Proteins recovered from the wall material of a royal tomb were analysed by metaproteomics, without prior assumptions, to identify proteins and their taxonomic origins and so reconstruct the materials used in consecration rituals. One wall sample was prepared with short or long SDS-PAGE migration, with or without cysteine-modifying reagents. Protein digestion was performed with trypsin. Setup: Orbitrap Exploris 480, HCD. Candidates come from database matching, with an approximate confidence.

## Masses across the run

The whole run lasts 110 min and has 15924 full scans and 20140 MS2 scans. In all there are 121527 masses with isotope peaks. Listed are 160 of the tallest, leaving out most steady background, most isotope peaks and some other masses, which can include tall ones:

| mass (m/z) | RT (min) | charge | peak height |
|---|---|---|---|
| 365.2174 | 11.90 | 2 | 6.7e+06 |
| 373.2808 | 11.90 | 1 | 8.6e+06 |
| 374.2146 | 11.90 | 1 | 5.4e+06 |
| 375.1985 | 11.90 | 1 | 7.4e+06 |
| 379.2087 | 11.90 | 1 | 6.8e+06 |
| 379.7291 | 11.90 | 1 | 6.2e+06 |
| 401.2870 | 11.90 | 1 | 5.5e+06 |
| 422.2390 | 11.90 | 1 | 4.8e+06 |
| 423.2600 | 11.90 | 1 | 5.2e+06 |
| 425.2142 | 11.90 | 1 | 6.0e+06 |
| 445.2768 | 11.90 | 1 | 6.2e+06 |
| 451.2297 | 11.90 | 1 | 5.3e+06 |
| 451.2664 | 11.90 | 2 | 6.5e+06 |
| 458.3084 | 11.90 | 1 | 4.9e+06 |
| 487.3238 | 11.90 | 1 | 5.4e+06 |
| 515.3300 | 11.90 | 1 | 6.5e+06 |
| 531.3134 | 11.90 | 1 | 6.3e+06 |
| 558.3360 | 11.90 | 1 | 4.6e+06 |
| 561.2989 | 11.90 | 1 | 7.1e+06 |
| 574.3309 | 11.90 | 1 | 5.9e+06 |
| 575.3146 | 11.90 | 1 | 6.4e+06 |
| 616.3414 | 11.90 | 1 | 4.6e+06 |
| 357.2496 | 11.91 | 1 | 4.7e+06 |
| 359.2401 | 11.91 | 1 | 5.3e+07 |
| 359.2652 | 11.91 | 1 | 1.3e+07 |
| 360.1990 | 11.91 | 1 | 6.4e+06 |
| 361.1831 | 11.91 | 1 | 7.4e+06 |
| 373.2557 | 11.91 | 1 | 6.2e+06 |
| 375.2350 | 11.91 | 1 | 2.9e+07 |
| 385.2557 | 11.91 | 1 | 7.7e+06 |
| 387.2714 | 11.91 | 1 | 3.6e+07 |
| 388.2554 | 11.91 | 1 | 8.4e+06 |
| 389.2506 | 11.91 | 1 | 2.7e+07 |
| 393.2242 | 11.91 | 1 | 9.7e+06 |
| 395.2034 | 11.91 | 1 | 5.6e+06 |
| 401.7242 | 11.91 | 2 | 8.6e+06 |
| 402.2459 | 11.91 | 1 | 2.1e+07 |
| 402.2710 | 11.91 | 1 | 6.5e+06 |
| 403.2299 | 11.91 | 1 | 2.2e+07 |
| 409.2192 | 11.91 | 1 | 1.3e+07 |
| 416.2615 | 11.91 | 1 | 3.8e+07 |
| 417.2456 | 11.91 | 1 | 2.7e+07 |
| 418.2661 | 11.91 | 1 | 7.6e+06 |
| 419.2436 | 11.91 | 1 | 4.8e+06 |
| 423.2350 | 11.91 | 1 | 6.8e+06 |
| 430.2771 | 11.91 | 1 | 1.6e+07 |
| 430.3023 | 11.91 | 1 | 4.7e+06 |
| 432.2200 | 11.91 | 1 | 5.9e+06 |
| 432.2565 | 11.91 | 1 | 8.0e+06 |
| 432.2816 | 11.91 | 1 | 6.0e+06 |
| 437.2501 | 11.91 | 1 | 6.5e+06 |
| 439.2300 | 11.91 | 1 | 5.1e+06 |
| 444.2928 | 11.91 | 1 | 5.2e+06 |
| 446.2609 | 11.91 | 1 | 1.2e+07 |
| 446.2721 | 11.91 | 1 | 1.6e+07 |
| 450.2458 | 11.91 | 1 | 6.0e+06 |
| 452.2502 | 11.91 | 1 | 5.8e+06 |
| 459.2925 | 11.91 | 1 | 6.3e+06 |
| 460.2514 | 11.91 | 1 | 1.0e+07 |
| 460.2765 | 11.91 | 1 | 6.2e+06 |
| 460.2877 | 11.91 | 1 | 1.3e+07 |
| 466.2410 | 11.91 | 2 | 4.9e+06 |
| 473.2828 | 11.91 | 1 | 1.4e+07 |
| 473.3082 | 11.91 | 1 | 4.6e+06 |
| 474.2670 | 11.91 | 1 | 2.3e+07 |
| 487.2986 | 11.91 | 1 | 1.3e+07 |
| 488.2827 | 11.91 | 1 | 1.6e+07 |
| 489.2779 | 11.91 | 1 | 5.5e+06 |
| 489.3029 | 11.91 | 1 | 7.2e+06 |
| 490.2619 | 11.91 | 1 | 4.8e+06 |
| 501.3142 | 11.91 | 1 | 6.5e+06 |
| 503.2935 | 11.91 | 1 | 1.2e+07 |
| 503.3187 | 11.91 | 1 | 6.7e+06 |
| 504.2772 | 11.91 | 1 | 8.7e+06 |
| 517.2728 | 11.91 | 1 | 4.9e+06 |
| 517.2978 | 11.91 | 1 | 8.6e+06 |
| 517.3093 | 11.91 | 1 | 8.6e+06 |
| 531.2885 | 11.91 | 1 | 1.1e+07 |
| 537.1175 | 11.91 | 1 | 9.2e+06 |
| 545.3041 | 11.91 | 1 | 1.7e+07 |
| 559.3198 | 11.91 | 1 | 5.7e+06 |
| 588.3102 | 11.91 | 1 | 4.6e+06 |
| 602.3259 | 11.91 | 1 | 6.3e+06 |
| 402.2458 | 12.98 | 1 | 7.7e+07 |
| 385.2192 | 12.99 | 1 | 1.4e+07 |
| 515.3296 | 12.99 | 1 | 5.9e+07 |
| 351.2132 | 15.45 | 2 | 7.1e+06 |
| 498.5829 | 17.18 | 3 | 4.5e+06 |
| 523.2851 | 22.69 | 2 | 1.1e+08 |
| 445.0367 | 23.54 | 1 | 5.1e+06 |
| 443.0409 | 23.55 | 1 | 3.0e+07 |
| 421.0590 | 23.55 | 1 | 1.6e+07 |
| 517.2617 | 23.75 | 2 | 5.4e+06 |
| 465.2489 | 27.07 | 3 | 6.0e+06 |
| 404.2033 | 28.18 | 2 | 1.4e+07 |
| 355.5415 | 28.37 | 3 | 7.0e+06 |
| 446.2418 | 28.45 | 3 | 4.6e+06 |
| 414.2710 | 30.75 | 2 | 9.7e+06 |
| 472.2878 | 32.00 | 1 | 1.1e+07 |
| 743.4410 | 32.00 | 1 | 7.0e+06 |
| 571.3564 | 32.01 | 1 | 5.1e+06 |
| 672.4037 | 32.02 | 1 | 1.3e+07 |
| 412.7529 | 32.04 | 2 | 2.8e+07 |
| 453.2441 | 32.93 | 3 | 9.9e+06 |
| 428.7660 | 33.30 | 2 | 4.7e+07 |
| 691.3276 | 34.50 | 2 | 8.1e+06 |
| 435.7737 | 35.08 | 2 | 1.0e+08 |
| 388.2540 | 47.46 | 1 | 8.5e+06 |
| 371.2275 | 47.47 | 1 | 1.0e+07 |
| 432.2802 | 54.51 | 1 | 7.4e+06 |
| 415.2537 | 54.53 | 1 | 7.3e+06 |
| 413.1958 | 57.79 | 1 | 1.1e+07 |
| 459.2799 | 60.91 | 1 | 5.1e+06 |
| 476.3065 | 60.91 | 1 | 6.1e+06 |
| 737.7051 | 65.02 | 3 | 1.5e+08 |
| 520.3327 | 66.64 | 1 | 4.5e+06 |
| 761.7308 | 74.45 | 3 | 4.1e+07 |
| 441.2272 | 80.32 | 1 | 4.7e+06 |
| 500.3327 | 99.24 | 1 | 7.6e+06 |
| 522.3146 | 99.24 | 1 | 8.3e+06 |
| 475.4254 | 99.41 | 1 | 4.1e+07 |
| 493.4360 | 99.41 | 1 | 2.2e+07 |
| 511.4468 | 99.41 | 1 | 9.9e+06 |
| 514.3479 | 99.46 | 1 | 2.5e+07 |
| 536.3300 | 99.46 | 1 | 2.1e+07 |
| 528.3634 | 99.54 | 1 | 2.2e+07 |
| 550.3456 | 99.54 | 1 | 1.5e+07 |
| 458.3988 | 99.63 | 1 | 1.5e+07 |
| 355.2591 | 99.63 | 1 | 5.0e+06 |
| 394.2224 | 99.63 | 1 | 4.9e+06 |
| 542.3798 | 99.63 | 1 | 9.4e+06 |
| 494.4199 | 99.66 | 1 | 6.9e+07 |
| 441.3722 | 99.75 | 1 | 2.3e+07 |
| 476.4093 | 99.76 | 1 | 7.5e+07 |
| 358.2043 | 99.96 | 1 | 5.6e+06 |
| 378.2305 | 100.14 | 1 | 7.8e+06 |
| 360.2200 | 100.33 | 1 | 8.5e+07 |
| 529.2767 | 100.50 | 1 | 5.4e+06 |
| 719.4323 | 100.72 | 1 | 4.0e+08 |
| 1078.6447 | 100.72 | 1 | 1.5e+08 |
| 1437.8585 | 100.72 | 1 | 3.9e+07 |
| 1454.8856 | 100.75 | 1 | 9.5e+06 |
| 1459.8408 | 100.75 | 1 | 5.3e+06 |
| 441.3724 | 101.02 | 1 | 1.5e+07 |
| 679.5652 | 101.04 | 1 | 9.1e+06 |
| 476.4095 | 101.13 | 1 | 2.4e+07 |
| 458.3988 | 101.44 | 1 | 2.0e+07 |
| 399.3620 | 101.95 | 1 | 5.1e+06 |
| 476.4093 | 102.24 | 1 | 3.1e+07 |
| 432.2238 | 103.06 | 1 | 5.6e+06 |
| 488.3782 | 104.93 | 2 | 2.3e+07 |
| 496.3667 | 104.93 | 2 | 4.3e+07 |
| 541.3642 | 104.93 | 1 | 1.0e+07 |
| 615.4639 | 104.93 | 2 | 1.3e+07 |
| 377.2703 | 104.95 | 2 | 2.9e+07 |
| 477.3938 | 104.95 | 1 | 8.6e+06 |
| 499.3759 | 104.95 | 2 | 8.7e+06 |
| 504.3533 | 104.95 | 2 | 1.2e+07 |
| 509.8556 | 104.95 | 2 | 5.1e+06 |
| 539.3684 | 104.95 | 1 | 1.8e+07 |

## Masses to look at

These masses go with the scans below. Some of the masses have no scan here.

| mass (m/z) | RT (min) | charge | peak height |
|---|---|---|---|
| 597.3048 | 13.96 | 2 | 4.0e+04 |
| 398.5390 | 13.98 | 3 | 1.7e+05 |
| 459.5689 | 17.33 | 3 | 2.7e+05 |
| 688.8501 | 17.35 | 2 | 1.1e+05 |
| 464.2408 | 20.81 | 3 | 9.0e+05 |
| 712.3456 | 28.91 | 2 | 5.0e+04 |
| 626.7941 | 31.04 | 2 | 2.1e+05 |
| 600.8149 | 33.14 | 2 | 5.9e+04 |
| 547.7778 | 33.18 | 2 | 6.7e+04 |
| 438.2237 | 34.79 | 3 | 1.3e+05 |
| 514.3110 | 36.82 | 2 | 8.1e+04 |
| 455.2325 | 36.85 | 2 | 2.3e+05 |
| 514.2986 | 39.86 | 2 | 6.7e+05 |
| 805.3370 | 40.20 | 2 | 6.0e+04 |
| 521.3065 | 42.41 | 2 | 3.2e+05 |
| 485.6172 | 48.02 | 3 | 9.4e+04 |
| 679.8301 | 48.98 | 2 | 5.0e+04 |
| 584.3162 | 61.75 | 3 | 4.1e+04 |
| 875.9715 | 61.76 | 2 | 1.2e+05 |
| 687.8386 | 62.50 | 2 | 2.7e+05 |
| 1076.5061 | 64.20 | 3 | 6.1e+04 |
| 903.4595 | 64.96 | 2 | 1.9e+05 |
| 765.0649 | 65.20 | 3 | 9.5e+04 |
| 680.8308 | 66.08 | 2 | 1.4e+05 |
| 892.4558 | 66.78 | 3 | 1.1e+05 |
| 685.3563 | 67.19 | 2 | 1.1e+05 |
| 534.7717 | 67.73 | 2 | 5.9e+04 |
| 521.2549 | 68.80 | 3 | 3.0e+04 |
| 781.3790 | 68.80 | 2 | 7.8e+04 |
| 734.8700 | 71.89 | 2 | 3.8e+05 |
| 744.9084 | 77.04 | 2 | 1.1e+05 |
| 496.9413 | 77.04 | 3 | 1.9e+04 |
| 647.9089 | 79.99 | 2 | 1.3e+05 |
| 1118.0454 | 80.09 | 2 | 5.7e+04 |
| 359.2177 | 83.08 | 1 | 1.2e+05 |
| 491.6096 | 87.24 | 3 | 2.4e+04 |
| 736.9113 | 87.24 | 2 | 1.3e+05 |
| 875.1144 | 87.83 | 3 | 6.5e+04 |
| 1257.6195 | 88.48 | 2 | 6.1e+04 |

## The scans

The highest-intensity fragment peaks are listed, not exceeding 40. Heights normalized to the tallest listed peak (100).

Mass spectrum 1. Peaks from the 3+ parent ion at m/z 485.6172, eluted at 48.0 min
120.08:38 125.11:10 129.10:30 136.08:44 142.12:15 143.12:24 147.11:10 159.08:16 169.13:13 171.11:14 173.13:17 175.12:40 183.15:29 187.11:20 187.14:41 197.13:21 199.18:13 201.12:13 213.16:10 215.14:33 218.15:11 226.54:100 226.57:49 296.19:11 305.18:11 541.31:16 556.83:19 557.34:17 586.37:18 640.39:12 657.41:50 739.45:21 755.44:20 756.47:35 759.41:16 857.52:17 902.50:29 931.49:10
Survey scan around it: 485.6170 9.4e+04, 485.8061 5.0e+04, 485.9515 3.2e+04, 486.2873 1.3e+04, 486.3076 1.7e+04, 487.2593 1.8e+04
Best hit: ITGAPLYVVHVSAK, tentative; LTGAPLYVVHVSAK, tentative
These differ only by I and L, which have the same mass.
Peak assignments for the leading candidate:
120.08 38 ?
125.11 10 ?
129.10 30 y1-18
136.08 44 imm. Y
142.12 15 ?
143.12 24 ?
147.11 10 y1
159.08 16 ?
169.13 13 ?
171.11 14 ?
173.13 17 ?
175.12 40 ?
183.15 29 ?
187.11 20 ?
187.14 41 a2
197.13 21 b2-18
199.18 13 ?
201.12 13 y2-17
213.16 10 ?
215.14 33 b2
218.15 11 y2
226.54 100 ?
226.57 49 ?
296.19 11 ?
305.18 11 y3
541.31 16 y5
556.83 19 y10^2+
557.34 17 ?
586.37 18 ?
640.39 12 y6
657.41 50 ?
739.45 21 y7
755.44 20 ?
756.47 35 ?
759.41 16 ?
857.52 17 ?
902.50 29 y8
931.49 10 ?

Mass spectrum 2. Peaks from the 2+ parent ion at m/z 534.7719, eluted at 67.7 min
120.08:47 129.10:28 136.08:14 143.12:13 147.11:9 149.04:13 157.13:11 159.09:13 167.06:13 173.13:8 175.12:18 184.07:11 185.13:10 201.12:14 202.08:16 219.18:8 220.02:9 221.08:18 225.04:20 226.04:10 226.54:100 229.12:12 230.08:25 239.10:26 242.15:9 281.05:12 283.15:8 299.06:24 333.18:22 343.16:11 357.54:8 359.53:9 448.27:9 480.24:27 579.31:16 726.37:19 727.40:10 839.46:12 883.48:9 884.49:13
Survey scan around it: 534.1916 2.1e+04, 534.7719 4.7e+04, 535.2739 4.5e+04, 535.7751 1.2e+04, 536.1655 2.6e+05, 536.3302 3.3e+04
Best hit: none found

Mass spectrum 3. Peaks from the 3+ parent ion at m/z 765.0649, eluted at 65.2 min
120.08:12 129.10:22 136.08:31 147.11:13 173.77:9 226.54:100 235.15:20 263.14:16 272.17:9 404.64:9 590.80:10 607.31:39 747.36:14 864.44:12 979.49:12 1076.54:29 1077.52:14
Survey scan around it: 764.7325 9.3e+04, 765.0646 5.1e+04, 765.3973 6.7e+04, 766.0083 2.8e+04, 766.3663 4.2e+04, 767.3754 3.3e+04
Best hit: VYEAIVKGENIPDSGIPESFK with an M+1 precursor, fairly confident
Peak assignments:
120.08 12 imm. F
129.10 22 y1-18
136.08 31 imm. Y
147.11 13 y1
173.77 9 ?
226.54 100 ?
235.15 20 a2
263.14 16 b2
272.17 9 ?
404.64 9 ?
590.80 10 ?
607.31 39 y5
747.36 14 ?
864.44 12 y8
979.49 12 y9
1076.54 29 y10
1077.52 14 ?

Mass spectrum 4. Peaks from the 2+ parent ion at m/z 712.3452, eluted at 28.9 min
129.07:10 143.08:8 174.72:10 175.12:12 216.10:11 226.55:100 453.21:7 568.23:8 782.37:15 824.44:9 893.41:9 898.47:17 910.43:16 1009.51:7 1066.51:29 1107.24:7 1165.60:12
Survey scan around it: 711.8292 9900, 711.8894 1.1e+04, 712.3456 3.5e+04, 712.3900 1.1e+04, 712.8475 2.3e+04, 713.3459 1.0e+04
Best hit: AASQGVQTIDYDR, confident
Peak assignments:
129.07 10 ?
143.08 8 b2
174.72 10 ?
175.12 12 y1
216.10 11 ?
226.55 100 ?
453.21 7 y3
568.23 8 y4
782.37 15 y6
824.44 9 ?
893.41 9 y7-17
898.47 17 ?
910.43 16 y7
1009.51 7 y8
1066.51 29 y9
1107.24 7 ?
1165.60 12 ?

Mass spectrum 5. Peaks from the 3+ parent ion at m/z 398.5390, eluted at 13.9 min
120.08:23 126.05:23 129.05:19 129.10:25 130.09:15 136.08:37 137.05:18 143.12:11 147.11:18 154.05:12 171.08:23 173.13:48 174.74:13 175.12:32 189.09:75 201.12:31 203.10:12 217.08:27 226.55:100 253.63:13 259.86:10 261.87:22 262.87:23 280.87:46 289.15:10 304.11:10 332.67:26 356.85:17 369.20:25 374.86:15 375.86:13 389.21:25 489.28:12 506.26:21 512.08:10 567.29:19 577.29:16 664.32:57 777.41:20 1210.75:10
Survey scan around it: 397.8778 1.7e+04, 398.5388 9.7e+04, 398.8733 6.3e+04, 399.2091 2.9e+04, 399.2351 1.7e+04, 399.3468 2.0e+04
Best hit: SESLLSAHHGR, confident
Peak assignments:
120.08 23 ?
126.05 23 ?
129.05 19 ?
129.10 25 ?
130.09 15 ?
136.08 37 ?
137.05 18 ?
143.12 11 ?
147.11 18 ?
154.05 12 ?
171.08 23 ?
173.13 48 ?
174.74 13 ?
175.12 32 y1
189.09 75 a2
201.12 31 ?
203.10 12 ?
217.08 27 b2
226.55 100 ?
253.63 13 y4^2+
259.86 10 ?
261.87 22 ?
262.87 23 ?
280.87 46 ?
289.15 10 y5^2+
304.11 10 b3
332.67 26 y6^2+
356.85 17 ?
369.20 25 y3
374.86 15 ?
375.86 13 ?
389.21 25 y7^2+
489.28 12 y9^2+
506.26 21 y4
512.08 10 ?
567.29 19 ?
577.29 16 y5
664.32 57 y6
777.41 20 y7
1210.75 10 ?

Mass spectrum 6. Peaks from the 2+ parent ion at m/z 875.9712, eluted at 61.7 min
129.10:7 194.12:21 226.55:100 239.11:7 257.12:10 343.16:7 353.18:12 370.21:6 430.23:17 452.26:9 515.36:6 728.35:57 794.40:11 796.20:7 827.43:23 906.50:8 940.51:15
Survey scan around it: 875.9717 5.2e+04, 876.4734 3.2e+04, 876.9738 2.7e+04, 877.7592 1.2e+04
Best hit: QQIVDNLIVPSNPDAK, fairly confident
Peak assignments:
129.10 7 y1-18
194.12 21 ?
226.55 100 ?
239.11 7 b2-18
257.12 10 b2
343.16 7 int(DNL)
353.18 12 b3-17
370.21 6 b3
430.23 17 y4
452.26 9 b4-17
515.36 6 ?
728.35 57 y7
794.40 11 b7-17
796.20 7 ?
827.43 23 y8
906.50 8 b8-18
940.51 15 y9

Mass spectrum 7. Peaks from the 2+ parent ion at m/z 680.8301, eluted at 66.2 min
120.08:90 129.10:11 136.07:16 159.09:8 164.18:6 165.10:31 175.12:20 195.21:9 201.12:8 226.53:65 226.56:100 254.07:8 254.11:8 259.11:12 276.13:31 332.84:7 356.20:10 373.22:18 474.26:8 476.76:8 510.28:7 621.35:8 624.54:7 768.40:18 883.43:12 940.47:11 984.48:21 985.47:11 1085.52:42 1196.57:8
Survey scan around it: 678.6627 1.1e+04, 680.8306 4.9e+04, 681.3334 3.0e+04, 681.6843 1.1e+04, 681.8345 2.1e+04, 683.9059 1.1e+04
Best hit: FQTTDFFTPTR, confident
Peak assignments:
120.08 90 imm. F
129.10 11 ?
136.07 16 ?
159.09 8 ?
164.18 6 ?
165.10 31 ?
175.12 20 y1
195.21 9 ?
201.12 8 ?
226.53 65 ?
226.56 100 ?
254.07 8 ?
254.11 8 ?
259.11 12 b2-17
276.13 31 b2
332.84 7 ?
356.20 10 y3-17
373.22 18 y3
474.26 8 y4
476.76 8 ?
510.28 7 ?
621.35 8 ?
624.54 7 ?
768.40 18 y6
883.43 12 y7
940.47 11 ?
984.48 21 y8
985.47 11 ?
1085.52 42 y9
1196.57 8 y10-17

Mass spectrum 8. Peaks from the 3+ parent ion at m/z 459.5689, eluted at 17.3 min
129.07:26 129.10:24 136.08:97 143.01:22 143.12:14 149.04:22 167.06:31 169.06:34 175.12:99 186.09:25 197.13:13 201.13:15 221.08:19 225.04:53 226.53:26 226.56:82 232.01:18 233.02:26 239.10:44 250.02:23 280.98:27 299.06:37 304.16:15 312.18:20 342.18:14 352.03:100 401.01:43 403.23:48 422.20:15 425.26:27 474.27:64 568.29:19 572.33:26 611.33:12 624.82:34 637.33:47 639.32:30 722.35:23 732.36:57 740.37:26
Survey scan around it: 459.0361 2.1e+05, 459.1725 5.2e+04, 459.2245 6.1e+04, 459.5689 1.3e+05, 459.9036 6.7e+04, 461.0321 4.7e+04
Best hit: GAGRPEATYAVER, confident
Peak assignments:
129.07 26 b2
129.10 24 ?
136.08 97 imm. Y
143.01 22 ?
143.12 14 ?
149.04 22 ?
167.06 31 ?
169.06 34 ?
175.12 99 y1
186.09 25 b3
197.13 13 ?
201.13 15 ?
221.08 19 ?
225.04 53 ?
226.53 26 ?
226.56 82 ?
232.01 18 ?
233.02 26 ?
239.10 44 ?
250.02 23 ?
280.98 27 ?
299.06 37 ?
304.16 15 y2
312.18 20 ?
342.18 14 b4
352.03 100 ?
401.01 43 ?
403.23 48 y3
422.20 15 ?
425.26 27 ?
474.27 64 y4
568.29 19 b6
572.33 26 ?
611.33 12 a7
624.82 34 y11^2+
637.33 47 y5
639.32 30 b7
722.35 23 b8-18
732.36 57 ?
740.37 26 b8

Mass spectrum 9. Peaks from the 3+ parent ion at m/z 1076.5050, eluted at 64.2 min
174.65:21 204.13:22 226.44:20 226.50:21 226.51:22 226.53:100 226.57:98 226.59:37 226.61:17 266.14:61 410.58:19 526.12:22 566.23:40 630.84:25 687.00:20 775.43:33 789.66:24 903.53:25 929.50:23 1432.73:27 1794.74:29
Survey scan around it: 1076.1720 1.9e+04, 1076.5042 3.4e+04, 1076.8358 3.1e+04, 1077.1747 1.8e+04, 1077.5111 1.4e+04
Best hit: LALKGEYPGPYAATPEQQADFDQAVSC(+57.02)DGK with an M+1 precursor, tentative
Peak assignments:
174.65 21 ?
204.13 22 y2
226.44 20 ?
226.50 21 ?
226.51 22 ?
226.53 100 ?
226.57 98 ?
226.59 37 ?
226.61 17 ?
266.14 61 ?
410.58 19 ?
526.12 22 ?
566.23 40 y5
630.84 25 b12^2+
687.00 20 ?
775.43 33 b7
789.66 24 ?
903.53 25 ?
929.50 23 b9
1432.73 27 b14
1794.74 29 y16

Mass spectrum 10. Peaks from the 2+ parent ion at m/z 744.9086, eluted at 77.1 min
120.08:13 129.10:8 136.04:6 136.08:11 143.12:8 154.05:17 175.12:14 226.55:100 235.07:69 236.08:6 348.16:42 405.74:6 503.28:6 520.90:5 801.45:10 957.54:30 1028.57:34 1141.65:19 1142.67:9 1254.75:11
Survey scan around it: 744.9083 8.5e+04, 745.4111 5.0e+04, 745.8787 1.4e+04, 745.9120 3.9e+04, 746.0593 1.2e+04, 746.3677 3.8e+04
Best hit: SM(+15.99)ILAGVNALADAVK, fairly confident
Peak assignments:
120.08 13 ?
129.10 8 y1-18
136.04 6 ?
136.08 11 ?
143.12 8 ?
154.05 17 ?
175.12 14 ?
226.55 100 ?
235.07 69 b2
236.08 6 b2 isotope
348.16 42 b3
405.74 6 ?
503.28 6 y5
520.90 5 ?
801.45 10 y8
957.54 30 y10
1028.57 34 y11
1141.65 19 y12
1142.67 9 ?
1254.75 11 y13

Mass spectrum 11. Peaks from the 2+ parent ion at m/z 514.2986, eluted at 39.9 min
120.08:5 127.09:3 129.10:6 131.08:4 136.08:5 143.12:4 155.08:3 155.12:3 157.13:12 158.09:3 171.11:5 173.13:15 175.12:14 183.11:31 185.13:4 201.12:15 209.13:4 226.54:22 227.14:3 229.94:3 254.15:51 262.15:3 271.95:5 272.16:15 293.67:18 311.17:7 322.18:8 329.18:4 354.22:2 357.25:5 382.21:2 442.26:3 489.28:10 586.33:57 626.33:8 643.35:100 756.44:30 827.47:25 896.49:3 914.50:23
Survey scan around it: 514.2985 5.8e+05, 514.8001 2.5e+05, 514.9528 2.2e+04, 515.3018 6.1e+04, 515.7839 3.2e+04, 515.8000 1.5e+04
Best hit: LSALGPGGLSR, confident
Peak assignments:
120.08 5 ?
127.09 3 int(GP-28)
129.10 6 ?
131.08 4 ?
136.08 5 ?
143.12 4 int(LG-28)
155.08 3 int(GP)
155.12 3 ?
157.13 12 int(AL-28)
158.09 3 y1-17
171.11 5 int(LG)
173.13 15 a2
175.12 14 y1
183.11 31 b2-18
185.13 4 int(AL)
201.12 15 b2
209.13 4 ?
226.54 22 ?
227.14 3 ?
229.94 3 ?
254.15 51 b3-18
262.15 3 y2
271.95 5 ?
272.16 15 b3
293.67 18 y6^2+
311.17 7 ?
322.18 8 y7^2+
329.18 4 int(SALG)
354.22 2 ?
357.25 5 ?
382.21 2 ?
442.26 3 b5
489.28 10 y5
586.33 57 y6
626.33 8 y7-17
643.35 100 y7
756.44 30 y8
827.47 25 y9
896.49 3 y10-18
914.50 23 y10

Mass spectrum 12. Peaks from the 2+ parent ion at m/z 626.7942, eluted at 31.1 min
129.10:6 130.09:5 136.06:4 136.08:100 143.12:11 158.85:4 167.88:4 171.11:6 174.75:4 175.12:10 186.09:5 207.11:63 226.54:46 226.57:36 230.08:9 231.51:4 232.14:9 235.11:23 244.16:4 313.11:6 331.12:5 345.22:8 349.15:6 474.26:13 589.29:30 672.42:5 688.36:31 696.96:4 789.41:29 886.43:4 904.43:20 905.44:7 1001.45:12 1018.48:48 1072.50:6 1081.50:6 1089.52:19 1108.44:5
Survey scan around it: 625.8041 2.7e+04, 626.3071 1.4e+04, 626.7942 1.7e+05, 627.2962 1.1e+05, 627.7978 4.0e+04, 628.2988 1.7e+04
Best hit: YANDPAWIM(+15.99)R, leaning
Peak assignments:
129.10 6 ?
130.09 5 ?
136.06 4 ?
136.08 100 imm. Y
143.12 11 ?
158.85 4 ?
167.88 4 ?
171.11 6 ?
174.75 4 ?
175.12 10 y1
186.09 5 int(AN)
207.11 63 a2
226.54 46 ?
226.57 36 ?
230.08 9 int(ND)
231.51 4 ?
232.14 9 ?
235.11 23 b2
244.16 4 ?
313.11 6 ?
331.12 5 ?
345.22 8 ?
349.15 6 b3
474.26 13 ?
589.29 30 ?
672.42 5 ?
688.36 31 ?
696.96 4 ?
789.41 29 y6
886.43 4 y7-18
904.43 20 y7
905.44 7 ?
1001.45 12 y8-17
1018.48 48 y8
1072.50 6 y9-17
1081.50 6 ?
1089.52 19 y9
1108.44 5 ?

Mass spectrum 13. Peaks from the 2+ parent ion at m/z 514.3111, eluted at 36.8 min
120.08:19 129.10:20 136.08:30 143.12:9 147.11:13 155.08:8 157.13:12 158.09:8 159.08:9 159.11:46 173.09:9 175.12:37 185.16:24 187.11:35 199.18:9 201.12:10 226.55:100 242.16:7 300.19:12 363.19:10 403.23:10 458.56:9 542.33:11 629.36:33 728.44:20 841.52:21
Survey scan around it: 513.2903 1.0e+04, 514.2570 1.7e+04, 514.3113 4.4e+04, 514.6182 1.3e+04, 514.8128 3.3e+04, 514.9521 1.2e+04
Best hit: SVIVSGPQLK, confident
Peak assignments:
120.08 19 ?
129.10 20 y1-18
136.08 30 ?
143.12 9 ?
147.11 13 y1
155.08 8 ?
157.13 12 ?
158.09 8 ?
159.08 9 ?
159.11 46 a2
173.09 9 ?
175.12 37 ?
185.16 24 ?
187.11 35 b2
199.18 9 ?
201.12 10 ?
226.55 100 ?
242.16 7 ?
300.19 12 b3
363.19 10 ?
403.23 10 ?
458.56 9 ?
542.33 11 y5
629.36 33 y6
728.44 20 y7
841.52 21 y8

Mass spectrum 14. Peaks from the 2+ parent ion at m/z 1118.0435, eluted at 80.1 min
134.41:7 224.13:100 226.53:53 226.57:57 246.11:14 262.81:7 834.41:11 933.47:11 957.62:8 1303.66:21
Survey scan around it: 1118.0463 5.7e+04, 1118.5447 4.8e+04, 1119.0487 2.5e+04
Best hit: SGETEDVTIADLAVATNCGQIK, tentative
Peak assignments:
134.41 7 ?
224.13 100 ?
226.53 53 ?
226.57 57 ?
246.11 14 a3
262.81 7 ?
834.41 11 y8
933.47 11 y9
957.62 8 ?
1303.66 21 y13

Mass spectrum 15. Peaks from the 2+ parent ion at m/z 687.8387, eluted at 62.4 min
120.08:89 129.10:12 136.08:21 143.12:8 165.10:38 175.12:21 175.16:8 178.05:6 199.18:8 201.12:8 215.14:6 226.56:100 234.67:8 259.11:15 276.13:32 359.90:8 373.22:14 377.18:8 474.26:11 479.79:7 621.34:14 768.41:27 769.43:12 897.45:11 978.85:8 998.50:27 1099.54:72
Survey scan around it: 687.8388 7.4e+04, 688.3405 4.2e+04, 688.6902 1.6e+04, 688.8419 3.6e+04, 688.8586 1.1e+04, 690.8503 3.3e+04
Best hit: no reliable match

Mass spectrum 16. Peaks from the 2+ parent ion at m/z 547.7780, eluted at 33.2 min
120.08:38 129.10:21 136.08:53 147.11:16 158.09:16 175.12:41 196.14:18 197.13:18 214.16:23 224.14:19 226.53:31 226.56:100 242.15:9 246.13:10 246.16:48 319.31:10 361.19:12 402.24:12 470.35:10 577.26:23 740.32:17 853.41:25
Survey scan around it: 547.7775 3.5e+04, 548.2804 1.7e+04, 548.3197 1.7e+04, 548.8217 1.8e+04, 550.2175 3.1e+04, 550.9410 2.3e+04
Best hit: QLLYTDDAR, confident
Peak assignments:
120.08 38 ?
129.10 21 ?
136.08 53 imm. Y
147.11 16 ?
158.09 16 y1-17
175.12 41 y1
196.14 18 ?
197.13 18 ?
214.16 23 a2
224.14 19 b2-18
226.53 31 ?
226.56 100 ?
242.15 9 b2
246.13 10 ?
246.16 48 y2
319.31 10 ?
361.19 12 y3
402.24 12 ?
470.35 10 ?
577.26 23 y5
740.32 17 y6
853.41 25 y7

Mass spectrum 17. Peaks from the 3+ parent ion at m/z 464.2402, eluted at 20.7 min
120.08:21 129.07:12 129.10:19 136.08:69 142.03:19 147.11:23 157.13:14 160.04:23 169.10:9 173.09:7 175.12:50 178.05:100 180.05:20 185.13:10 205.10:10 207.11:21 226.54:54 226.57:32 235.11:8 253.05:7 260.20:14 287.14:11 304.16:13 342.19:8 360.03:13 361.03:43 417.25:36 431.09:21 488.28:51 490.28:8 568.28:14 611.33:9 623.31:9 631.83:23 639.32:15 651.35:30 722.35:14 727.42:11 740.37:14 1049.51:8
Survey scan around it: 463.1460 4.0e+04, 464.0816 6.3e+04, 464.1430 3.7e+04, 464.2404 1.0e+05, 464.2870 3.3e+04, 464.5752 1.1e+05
Best hit: GAGRPEATYAVE(+14.02)R, doubtful
Peak assignments:
120.08 21 ?
129.07 12 b2
129.10 19 ?
136.08 69 imm. Y
142.03 19 ?
147.11 23 ?
157.13 14 ?
160.04 23 ?
169.10 9 ?
173.09 7 ?
175.12 50 y1
178.05 100 ?
180.05 20 ?
185.13 10 ?
205.10 10 ?
207.11 21 ?
226.54 54 ?
226.57 32 ?
235.11 8 ?
253.05 7 ?
260.20 14 ?
287.14 11 ?
304.16 13 ?
342.19 8 b4
360.03 13 ?
361.03 43 ?
417.25 36 y3
431.09 21 ?
488.28 51 y4
490.28 8 ?
568.28 14 b6
611.33 9 a7
623.31 9 y11-17^2+
631.83 23 y11^2+
639.32 15 b7
651.35 30 y5
722.35 14 b8-18
727.42 11 ?
740.37 14 b8
1049.51 8 ?

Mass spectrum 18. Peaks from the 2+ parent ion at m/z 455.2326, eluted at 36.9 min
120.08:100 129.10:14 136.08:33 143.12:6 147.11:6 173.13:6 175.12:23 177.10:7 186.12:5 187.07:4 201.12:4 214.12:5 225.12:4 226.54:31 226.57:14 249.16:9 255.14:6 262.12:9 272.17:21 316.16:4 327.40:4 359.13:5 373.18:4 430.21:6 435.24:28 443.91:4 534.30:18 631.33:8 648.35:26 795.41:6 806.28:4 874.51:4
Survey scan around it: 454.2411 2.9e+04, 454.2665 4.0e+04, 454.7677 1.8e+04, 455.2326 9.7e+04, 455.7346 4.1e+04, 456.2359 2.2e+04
Best hit: GGFNVYPR, confident
Peak assignments:
120.08 100 imm. F
129.10 14 ?
136.08 33 imm. Y
143.12 6 ?
147.11 6 ?
173.13 6 ?
175.12 23 y1
177.10 7 ?
186.12 5 int(NV-28)
187.07 4 ?
201.12 4 ?
214.12 5 int(NV)
225.12 4 ?
226.54 31 ?
226.57 14 ?
249.16 9 ?
255.14 6 y2-17
262.12 9 b3
272.17 21 y2
316.16 4 y5-17^2+
327.40 4 ?
359.13 5 b4-17
373.18 4 ?
430.21 6 ?
435.24 28 y3
443.91 4 ?
534.30 18 y4
631.33 8 ?
648.35 26 y5
795.41 6 y6
806.28 4 ?
874.51 4 ?

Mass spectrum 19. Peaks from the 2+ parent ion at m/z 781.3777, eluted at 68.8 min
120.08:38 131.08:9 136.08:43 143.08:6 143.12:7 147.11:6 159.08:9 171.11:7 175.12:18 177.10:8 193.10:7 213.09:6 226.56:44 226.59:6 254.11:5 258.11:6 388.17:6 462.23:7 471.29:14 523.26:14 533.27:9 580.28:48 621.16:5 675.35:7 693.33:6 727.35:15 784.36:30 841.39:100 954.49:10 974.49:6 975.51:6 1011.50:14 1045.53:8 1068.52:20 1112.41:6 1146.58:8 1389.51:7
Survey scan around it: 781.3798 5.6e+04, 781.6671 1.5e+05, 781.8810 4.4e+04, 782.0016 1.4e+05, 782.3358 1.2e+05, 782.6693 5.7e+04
Best hit: SAQETADAIAAAWEK, confident
Peak assignments:
120.08 38 ?
131.08 9 a2
136.08 43 ?
143.08 6 ?
143.12 7 ?
147.11 6 y1
159.08 9 b2
171.11 7 ?
175.12 18 ?
177.10 8 ?
193.10 7 ?
213.09 6 ?
226.56 44 ?
226.59 6 ?
254.11 5 ?
258.11 6 ?
388.17 6 ?
462.23 7 y3
471.29 14 ?
523.26 14 y10^2+
533.27 9 y4
580.28 48 ?
621.16 5 ?
675.35 7 y6
693.33 6 y13-18^2+
727.35 15 ?
784.36 30 ?
841.39 100 ?
954.49 10 ?
974.49 6 y9
975.51 6 ?
1011.50 14 ?
1045.53 8 y10
1068.52 20 ?
1112.41 6 ?
1146.58 8 y11
1389.51 7 ?

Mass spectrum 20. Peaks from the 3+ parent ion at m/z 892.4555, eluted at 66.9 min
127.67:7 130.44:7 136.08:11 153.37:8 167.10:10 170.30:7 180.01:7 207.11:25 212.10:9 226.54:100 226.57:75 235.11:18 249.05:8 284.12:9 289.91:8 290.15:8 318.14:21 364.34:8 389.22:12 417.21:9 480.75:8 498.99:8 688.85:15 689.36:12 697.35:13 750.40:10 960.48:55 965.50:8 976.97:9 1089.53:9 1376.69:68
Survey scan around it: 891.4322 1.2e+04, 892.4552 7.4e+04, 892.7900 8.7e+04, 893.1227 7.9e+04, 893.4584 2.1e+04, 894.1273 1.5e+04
Best hit: AYTPADSIVNPAVPGYVPNPAYKDR, tentative
Peak assignments:
127.67 7 ?
130.44 7 ?
136.08 11 imm. Y
153.37 8 ?
167.10 10 ?
170.30 7 ?
180.01 7 ?
207.11 25 a2
212.10 9 ?
226.54 100 ?
226.57 75 ?
235.11 18 b2
249.05 8 ?
284.12 9 int(PAD)
289.91 8 ?
290.15 8 y2
318.14 21 b3-18
364.34 8 ?
389.22 12 ?
417.21 9 int(VPGY)
480.75 8 y8^2+
498.99 8 ?
688.85 15 y12^2+
689.36 12 ?
697.35 13 ?
750.40 10 ?
960.48 55 y8
965.50 8 ?
976.97 9 ?
1089.53 9 ?
1376.69 68 y12

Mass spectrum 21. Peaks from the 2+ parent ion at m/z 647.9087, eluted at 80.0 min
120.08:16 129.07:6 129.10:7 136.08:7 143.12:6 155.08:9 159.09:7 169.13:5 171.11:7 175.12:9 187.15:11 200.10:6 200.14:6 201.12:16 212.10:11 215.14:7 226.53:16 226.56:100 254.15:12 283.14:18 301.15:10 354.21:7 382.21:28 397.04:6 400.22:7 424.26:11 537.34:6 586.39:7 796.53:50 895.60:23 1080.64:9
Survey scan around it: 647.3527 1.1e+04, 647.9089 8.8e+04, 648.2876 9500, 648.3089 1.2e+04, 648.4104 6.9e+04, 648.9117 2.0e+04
Best hit: AGATVVPLNVLLK, confident
Peak assignments:
120.08 16 ?
129.07 6 b2
129.10 7 y1-18
136.08 7 ?
143.12 6 ?
155.08 9 ?
159.09 7 ?
169.13 5 ?
171.11 7 ?
175.12 9 ?
187.15 11 ?
200.10 6 b3
200.14 6 ?
201.12 16 ?
212.10 11 ?
215.14 7 ?
226.53 16 ?
226.56 100 ?
254.15 12 ?
283.14 18 b4-18
301.15 10 b4
354.21 7 ?
382.21 28 b5-18
397.04 6 ?
400.22 7 b5
424.26 11 int(VPLN)
537.34 6 int(PLNVL)
586.39 7 y5
796.53 50 y7
895.60 23 y8
1080.64 9 ?

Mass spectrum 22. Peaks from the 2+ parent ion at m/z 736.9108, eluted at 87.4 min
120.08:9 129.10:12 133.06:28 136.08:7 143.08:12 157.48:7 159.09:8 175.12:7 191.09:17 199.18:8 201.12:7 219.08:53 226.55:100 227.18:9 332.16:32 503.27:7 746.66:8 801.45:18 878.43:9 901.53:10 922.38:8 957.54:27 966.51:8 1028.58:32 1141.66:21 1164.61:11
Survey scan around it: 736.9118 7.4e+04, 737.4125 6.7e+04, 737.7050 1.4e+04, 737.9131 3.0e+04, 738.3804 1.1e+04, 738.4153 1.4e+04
Compared with scan 10, this peptide measures about 16.00 Da lighter. Recurring here: that scan's y8, y10, y11 and y12. Moved by the same mass: scan 10's b2 to 219.08, b3 to 332.16.
Best hit: SMILAGVNALADAVK, fairly confident
Peak assignments:
120.08 9 ?
129.10 12 y1-18
133.06 28 ?
136.08 7 ?
143.08 12 ?
157.48 7 ?
159.09 8 ?
175.12 7 ?
191.09 17 a2
199.18 8 int(IL-28)
201.12 7 ?
219.08 53 b2
226.55 100 ?
227.18 9 int(IL)
332.16 32 b3
503.27 7 ?
746.66 8 ?
801.45 18 y8
878.43 9 ?
901.53 10 ?
922.38 8 ?
957.54 27 y10
966.51 8 ?
1028.58 32 y11
1141.66 21 y12
1164.61 11 ?

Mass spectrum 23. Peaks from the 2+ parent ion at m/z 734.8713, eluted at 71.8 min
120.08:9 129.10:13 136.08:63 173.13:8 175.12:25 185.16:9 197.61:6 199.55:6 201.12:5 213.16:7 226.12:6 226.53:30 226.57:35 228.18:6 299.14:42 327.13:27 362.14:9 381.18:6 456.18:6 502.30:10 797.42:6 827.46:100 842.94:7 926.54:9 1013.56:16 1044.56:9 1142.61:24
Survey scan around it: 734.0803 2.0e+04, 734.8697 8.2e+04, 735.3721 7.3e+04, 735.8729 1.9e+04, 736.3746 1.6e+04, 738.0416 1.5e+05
Best hit: YYESVPLDLVDR, confident
Peak assignments:
120.08 9 ?
129.10 13 ?
136.08 63 imm. Y
173.13 8 ?
175.12 25 y1
185.16 9 int(LV-28)
197.61 6 ?
199.55 6 ?
201.12 5 ?
213.16 7 int(LV)
226.12 6 ?
226.53 30 ?
226.57 35 ?
228.18 6 ?
299.14 42 a2
327.13 27 b2
362.14 9 ?
381.18 6 ?
456.18 6 b3
502.30 10 y4
797.42 6 ?
827.46 100 y7
842.94 7 ?
926.54 9 y8
1013.56 16 y9
1044.56 9 ?
1142.61 24 y10

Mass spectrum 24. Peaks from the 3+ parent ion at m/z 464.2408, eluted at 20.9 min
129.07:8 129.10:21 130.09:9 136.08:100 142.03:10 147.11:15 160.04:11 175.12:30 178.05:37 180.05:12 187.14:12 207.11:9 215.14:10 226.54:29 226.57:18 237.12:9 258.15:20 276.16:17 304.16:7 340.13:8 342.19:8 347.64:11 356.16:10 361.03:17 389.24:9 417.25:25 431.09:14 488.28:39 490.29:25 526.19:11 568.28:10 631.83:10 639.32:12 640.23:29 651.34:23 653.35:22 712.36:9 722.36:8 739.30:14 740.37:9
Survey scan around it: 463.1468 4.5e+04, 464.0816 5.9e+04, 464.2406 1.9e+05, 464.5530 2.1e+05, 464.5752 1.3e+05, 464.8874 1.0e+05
Relative to scan 8, the neutral mass is about 14.02 Da heavier. Shared peaks include scan 8's b2, b4, b6, b7, b8 and y1. Moved by the same mass, divided by the ion's charge: that scan's y3 to 417.25, y4 to 488.28, y5 to 651.34, y11^2+ to 631.83.
Best hit: GAGRPEATYAVE(+14.02)R, leaning
Peak assignments:
129.07 8 b2
129.10 21 ?
130.09 9 ?
136.08 100 imm. Y
142.03 10 ?
147.11 15 ?
160.04 11 ?
175.12 30 y1
178.05 37 ?
180.05 12 ?
187.14 12 ?
207.11 9 ?
215.14 10 ?
226.54 29 ?
226.57 18 ?
237.12 9 ?
258.15 20 ?
276.16 17 ?
304.16 7 ?
340.13 8 ?
342.19 8 b4
347.64 11 ?
356.16 10 ?
361.03 17 ?
389.24 9 ?
417.25 25 y3
431.09 14 ?
488.28 39 y4
490.29 25 ?
526.19 11 ?
568.28 10 b6
631.83 10 y11^2+
639.32 12 b7
640.23 29 ?
651.34 23 y5
653.35 22 ?
712.36 9 ?
722.36 8 b8-18
739.30 14 ?
740.37 9 b8

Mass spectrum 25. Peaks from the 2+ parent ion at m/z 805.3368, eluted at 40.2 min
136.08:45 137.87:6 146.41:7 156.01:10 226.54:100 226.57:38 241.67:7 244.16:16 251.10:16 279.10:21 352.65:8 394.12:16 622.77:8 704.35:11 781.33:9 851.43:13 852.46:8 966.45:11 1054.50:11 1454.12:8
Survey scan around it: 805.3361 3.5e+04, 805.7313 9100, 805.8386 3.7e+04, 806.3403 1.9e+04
Best hit: YDDYSDFGSTTNPK, fairly confident
Peak assignments:
136.08 45 imm. Y
137.87 6 ?
146.41 7 ?
156.01 10 ?
226.54 100 ?
226.57 38 ?
241.67 7 ?
244.16 16 y2
251.10 16 a2
279.10 21 b2
352.65 8 ?
394.12 16 b3
622.77 8 ?
704.35 11 y7
781.33 9 ?
851.43 13 y8
852.46 8 ?
966.45 11 y9
1054.50 11 ?
1454.12 8 ?

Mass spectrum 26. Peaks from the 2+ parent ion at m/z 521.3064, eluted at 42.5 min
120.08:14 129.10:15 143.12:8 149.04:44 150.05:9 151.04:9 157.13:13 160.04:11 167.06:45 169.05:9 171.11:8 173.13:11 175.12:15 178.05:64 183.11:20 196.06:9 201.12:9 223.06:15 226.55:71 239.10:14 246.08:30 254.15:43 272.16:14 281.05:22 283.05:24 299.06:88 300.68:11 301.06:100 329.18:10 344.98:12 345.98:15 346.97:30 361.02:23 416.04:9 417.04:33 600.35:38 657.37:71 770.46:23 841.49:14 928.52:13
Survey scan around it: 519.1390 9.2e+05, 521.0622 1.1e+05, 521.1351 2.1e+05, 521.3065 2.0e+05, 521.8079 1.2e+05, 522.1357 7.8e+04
Best hit: LSALGPGGLTR, doubtful; LSALGPGGLSR(+14.02), doubtful
Different peptides fit this precursor.
Peak assignments for the leading candidate:
120.08 14 ?
129.10 15 ?
143.12 8 ?
149.04 44 ?
150.05 9 ?
151.04 9 ?
157.13 13 ?
160.04 11 ?
167.06 45 ?
169.05 9 ?
171.11 8 ?
173.13 11 a2
175.12 15 y1
178.05 64 ?
183.11 20 b2-18
196.06 9 ?
201.12 9 b2
223.06 15 ?
226.55 71 ?
239.10 14 ?
246.08 30 ?
254.15 43 b3-18
272.16 14 b3
281.05 22 ?
283.05 24 ?
299.06 88 ?
300.68 11 y6^2+
301.06 100 ?
329.18 10 y7^2+
344.98 12 ?
345.98 15 ?
346.97 30 ?
361.02 23 ?
416.04 9 ?
417.04 33 ?
600.35 38 y6
657.37 71 y7
770.46 23 y8
841.49 14 y9
928.52 13 y10

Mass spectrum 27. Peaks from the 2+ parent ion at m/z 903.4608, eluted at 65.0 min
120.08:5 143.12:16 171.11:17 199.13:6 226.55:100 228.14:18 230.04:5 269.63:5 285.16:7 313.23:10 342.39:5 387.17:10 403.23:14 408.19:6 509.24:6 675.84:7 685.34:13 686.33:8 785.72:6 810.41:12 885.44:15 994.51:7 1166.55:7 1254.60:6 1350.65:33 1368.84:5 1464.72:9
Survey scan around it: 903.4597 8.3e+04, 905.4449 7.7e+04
Best hit: LNLGGN(+0.98)VRAAYGTDEVR, doubtful; LN(+0.98)LGGNVRAAYGTDEVR, doubtful
Peak assignments for the leading candidate:
120.08 5 ?
143.12 16 ?
171.11 17 ?
199.13 6 ?
226.55 100 ?
228.14 18 b2
230.04 5 ?
269.63 5 ?
285.16 7 ?
313.23 10 a3
342.39 5 ?
387.17 10 ?
403.23 14 y3
408.19 6 ?
509.24 6 ?
675.84 7 ?
685.34 13 ?
686.33 8 ?
785.72 6 ?
810.41 12 ?
885.44 15 ?
994.51 7 ?
1166.55 7 ?
1254.60 6 ?
1350.65 33 ?
1368.84 5 ?
1464.72 9 ?

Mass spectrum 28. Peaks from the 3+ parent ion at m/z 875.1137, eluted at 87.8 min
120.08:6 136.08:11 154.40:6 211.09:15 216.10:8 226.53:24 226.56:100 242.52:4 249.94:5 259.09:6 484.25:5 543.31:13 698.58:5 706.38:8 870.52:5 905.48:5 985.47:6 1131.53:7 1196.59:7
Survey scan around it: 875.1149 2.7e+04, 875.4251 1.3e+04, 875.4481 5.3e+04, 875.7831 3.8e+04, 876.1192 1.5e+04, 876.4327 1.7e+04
Best hit: SGAVDAVTTDNVILAGYAAQYPGELK, tentative
Peak assignments:
120.08 6 ?
136.08 11 imm. Y
154.40 6 ?
211.09 15 ?
216.10 8 b3
226.53 24 ?
226.56 100 ?
242.52 4 ?
249.94 5 ?
259.09 6 ?
484.25 5 ?
543.31 13 y5
698.58 5 ?
706.38 8 y6
870.52 5 ?
905.48 5 y8
985.47 6 ?
1131.53 7 ?
1196.59 7 y11

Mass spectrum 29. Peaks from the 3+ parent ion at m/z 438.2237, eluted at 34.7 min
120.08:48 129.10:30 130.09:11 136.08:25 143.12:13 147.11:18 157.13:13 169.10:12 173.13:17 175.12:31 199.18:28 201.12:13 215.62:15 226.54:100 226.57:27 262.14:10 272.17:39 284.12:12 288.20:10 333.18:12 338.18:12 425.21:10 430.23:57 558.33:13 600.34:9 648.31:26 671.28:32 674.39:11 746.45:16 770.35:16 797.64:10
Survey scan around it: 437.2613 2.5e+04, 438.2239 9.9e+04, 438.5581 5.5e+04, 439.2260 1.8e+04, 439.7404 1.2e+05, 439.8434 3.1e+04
Best hit: SLHSMDVLPADK, confident
Peak assignments:
120.08 48 ?
129.10 30 y1-18
130.09 11 y1-17
136.08 25 ?
143.12 13 ?
147.11 18 y1
157.13 13 ?
169.10 12 ?
173.13 17 a2
175.12 31 ?
199.18 28 ?
201.12 13 b2
215.62 15 y4^2+
226.54 100 ?
226.57 27 ?
262.14 10 y2
272.17 39 ?
284.12 12 int(PAD)
288.20 10 ?
333.18 12 y3
338.18 12 b3
425.21 10 b4
430.23 57 y4
558.33 13 ?
600.34 9 ?
648.31 26 ?
671.28 32 b6
674.39 11 ?
746.45 16 ?
770.35 16 b7
797.64 10 ?

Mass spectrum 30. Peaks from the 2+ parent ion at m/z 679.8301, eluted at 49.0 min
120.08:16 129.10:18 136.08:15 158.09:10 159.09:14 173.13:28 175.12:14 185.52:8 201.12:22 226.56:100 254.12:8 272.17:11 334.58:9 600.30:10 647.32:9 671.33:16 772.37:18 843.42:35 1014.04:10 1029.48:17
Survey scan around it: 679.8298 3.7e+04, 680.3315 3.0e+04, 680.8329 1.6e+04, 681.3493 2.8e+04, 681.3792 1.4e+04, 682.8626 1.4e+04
Best hit: SLEWATAC(+57.02)PAPR, confident
Peak assignments:
120.08 16 ?
129.10 18 ?
136.08 15 ?
158.09 10 y1-17
159.09 14 imm. W
173.13 28 a2
175.12 14 y1
185.52 8 ?
201.12 22 b2
226.56 100 ?
254.12 8 ?
272.17 11 y2
334.58 9 ?
600.30 10 y5
647.32 9 ?
671.33 16 y6
772.37 18 y7
843.42 35 y8
1014.04 10 ?
1029.48 17 y9

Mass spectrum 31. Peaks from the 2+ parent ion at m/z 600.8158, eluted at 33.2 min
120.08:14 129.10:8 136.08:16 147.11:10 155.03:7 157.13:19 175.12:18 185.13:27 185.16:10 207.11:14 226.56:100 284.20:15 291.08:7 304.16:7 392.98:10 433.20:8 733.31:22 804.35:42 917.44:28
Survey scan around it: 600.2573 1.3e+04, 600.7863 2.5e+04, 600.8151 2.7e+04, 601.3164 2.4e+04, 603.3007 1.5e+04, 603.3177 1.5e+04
Best hit: ALVIANADEER, confident
Peak assignments:
120.08 14 ?
129.10 8 ?
136.08 16 ?
147.11 10 ?
155.03 7 ?
157.13 19 a2
175.12 18 y1
185.13 27 b2
185.16 10 ?
207.11 14 ?
226.56 100 ?
284.20 15 b3
291.08 7 ?
304.16 7 y2
392.98 10 ?
433.20 8 y3
733.31 22 y6
804.35 42 y7
917.44 28 y8

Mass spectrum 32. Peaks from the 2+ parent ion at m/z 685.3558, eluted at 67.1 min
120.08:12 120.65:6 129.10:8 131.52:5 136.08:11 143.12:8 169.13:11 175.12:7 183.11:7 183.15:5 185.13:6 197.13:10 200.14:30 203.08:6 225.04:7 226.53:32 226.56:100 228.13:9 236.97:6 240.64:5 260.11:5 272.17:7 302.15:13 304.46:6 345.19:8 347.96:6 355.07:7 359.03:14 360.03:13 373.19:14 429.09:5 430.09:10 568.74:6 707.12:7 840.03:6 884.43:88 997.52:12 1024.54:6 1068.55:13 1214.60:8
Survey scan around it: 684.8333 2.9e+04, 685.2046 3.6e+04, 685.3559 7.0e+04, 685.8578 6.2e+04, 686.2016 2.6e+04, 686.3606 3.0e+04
Best hit: LGMALPNQWSPR, fairly confident
Peak assignments:
120.08 12 ?
120.65 6 ?
129.10 8 ?
131.52 5 ?
136.08 11 ?
143.12 8 a2
169.13 11 ?
175.12 7 y1
183.11 7 ?
183.15 5 ?
185.13 6 ?
197.13 10 ?
200.14 30 ?
203.08 6 ?
225.04 7 ?
226.53 32 ?
226.56 100 ?
228.13 9 ?
236.97 6 ?
240.64 5 ?
260.11 5 int(GMA)
272.17 7 y2
302.15 13 b3
304.46 6 ?
345.19 8 a4
347.96 6 ?
355.07 7 ?
359.03 14 ?
360.03 13 ?
373.19 14 b4
429.09 5 ?
430.09 10 ?
568.74 6 ?
707.12 7 ?
840.03 6 ?
884.43 88 y7
997.52 12 y8
1024.54 6 ?
1068.55 13 y9
1214.60 8 ?

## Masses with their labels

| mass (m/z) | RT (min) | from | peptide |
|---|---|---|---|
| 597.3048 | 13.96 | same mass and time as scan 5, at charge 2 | SESLLSAHHGR |
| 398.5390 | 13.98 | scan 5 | SESLLSAHHGR |
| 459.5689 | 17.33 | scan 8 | GAGRPEATYAVER |
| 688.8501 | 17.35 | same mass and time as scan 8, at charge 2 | GAGRPEATYAVER |
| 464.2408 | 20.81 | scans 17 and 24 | GAGRPEATYAVE(+14.02)R (uncertain) |
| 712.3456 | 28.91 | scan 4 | AASQGVQTIDYDR |
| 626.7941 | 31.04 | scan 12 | YANDPAWIM(+15.99)R (uncertain) |
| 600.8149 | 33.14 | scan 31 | ALVIANADEER |
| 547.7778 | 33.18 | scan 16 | QLLYTDDAR |
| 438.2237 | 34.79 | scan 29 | SLHSMDVLPADK |
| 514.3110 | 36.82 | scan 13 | SVIVSGPQLK |
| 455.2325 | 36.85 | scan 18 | GGFNVYPR |
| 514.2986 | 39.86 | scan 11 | LSALGPGGLSR |
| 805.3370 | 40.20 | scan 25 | YDDYSDFGSTTNPK |
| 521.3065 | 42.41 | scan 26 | LSALGPGGLTR (only a guess) |
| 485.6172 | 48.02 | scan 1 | ITGAPLYVVHVSAK (I or L uncertain) |
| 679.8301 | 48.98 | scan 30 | SLEWATAC(+57.02)PAPR |
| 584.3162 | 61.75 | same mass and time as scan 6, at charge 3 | QQIVDNLIVPSNPDAK |
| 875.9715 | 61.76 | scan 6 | QQIVDNLIVPSNPDAK |
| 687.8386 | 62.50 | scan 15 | unlabelled |
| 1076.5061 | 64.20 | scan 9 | LALKGEYPGPYAATPEQQADFDQAVSC(+57.02)DGK with an M+1 precursor (uncertain) |
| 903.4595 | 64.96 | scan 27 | LNLGGN(+0.98)VRAAYGTDEVR (only a guess) |
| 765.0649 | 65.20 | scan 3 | VYEAIVKGENIPDSGIPESFK with an M+1 precursor |
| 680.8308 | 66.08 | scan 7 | FQTTDFFTPTR |
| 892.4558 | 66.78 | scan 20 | AYTPADSIVNPAVPGYVPNPAYKDR (uncertain) |
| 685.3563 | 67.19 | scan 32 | LGMALPNQWSPR |
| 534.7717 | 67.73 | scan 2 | unlabelled |
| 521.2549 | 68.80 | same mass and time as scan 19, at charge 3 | SAQETADAIAAAWEK |
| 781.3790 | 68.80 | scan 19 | SAQETADAIAAAWEK |
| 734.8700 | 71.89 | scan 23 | YYESVPLDLVDR |
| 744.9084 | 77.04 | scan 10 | SM(+15.99)ILAGVNALADAVK |
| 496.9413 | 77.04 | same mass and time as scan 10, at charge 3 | SM(+15.99)ILAGVNALADAVK |
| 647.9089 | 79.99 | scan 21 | AGATVVPLNVLLK |
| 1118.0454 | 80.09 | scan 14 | SGETEDVTIADLAVATNCGQIK (uncertain) |
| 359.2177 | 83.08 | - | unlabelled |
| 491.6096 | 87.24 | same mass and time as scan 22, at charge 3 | SMILAGVNALADAVK |
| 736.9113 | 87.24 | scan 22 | SMILAGVNALADAVK |
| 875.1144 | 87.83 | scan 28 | SGAVDAVTTDNVILAGYAAQYPGELK (uncertain) |
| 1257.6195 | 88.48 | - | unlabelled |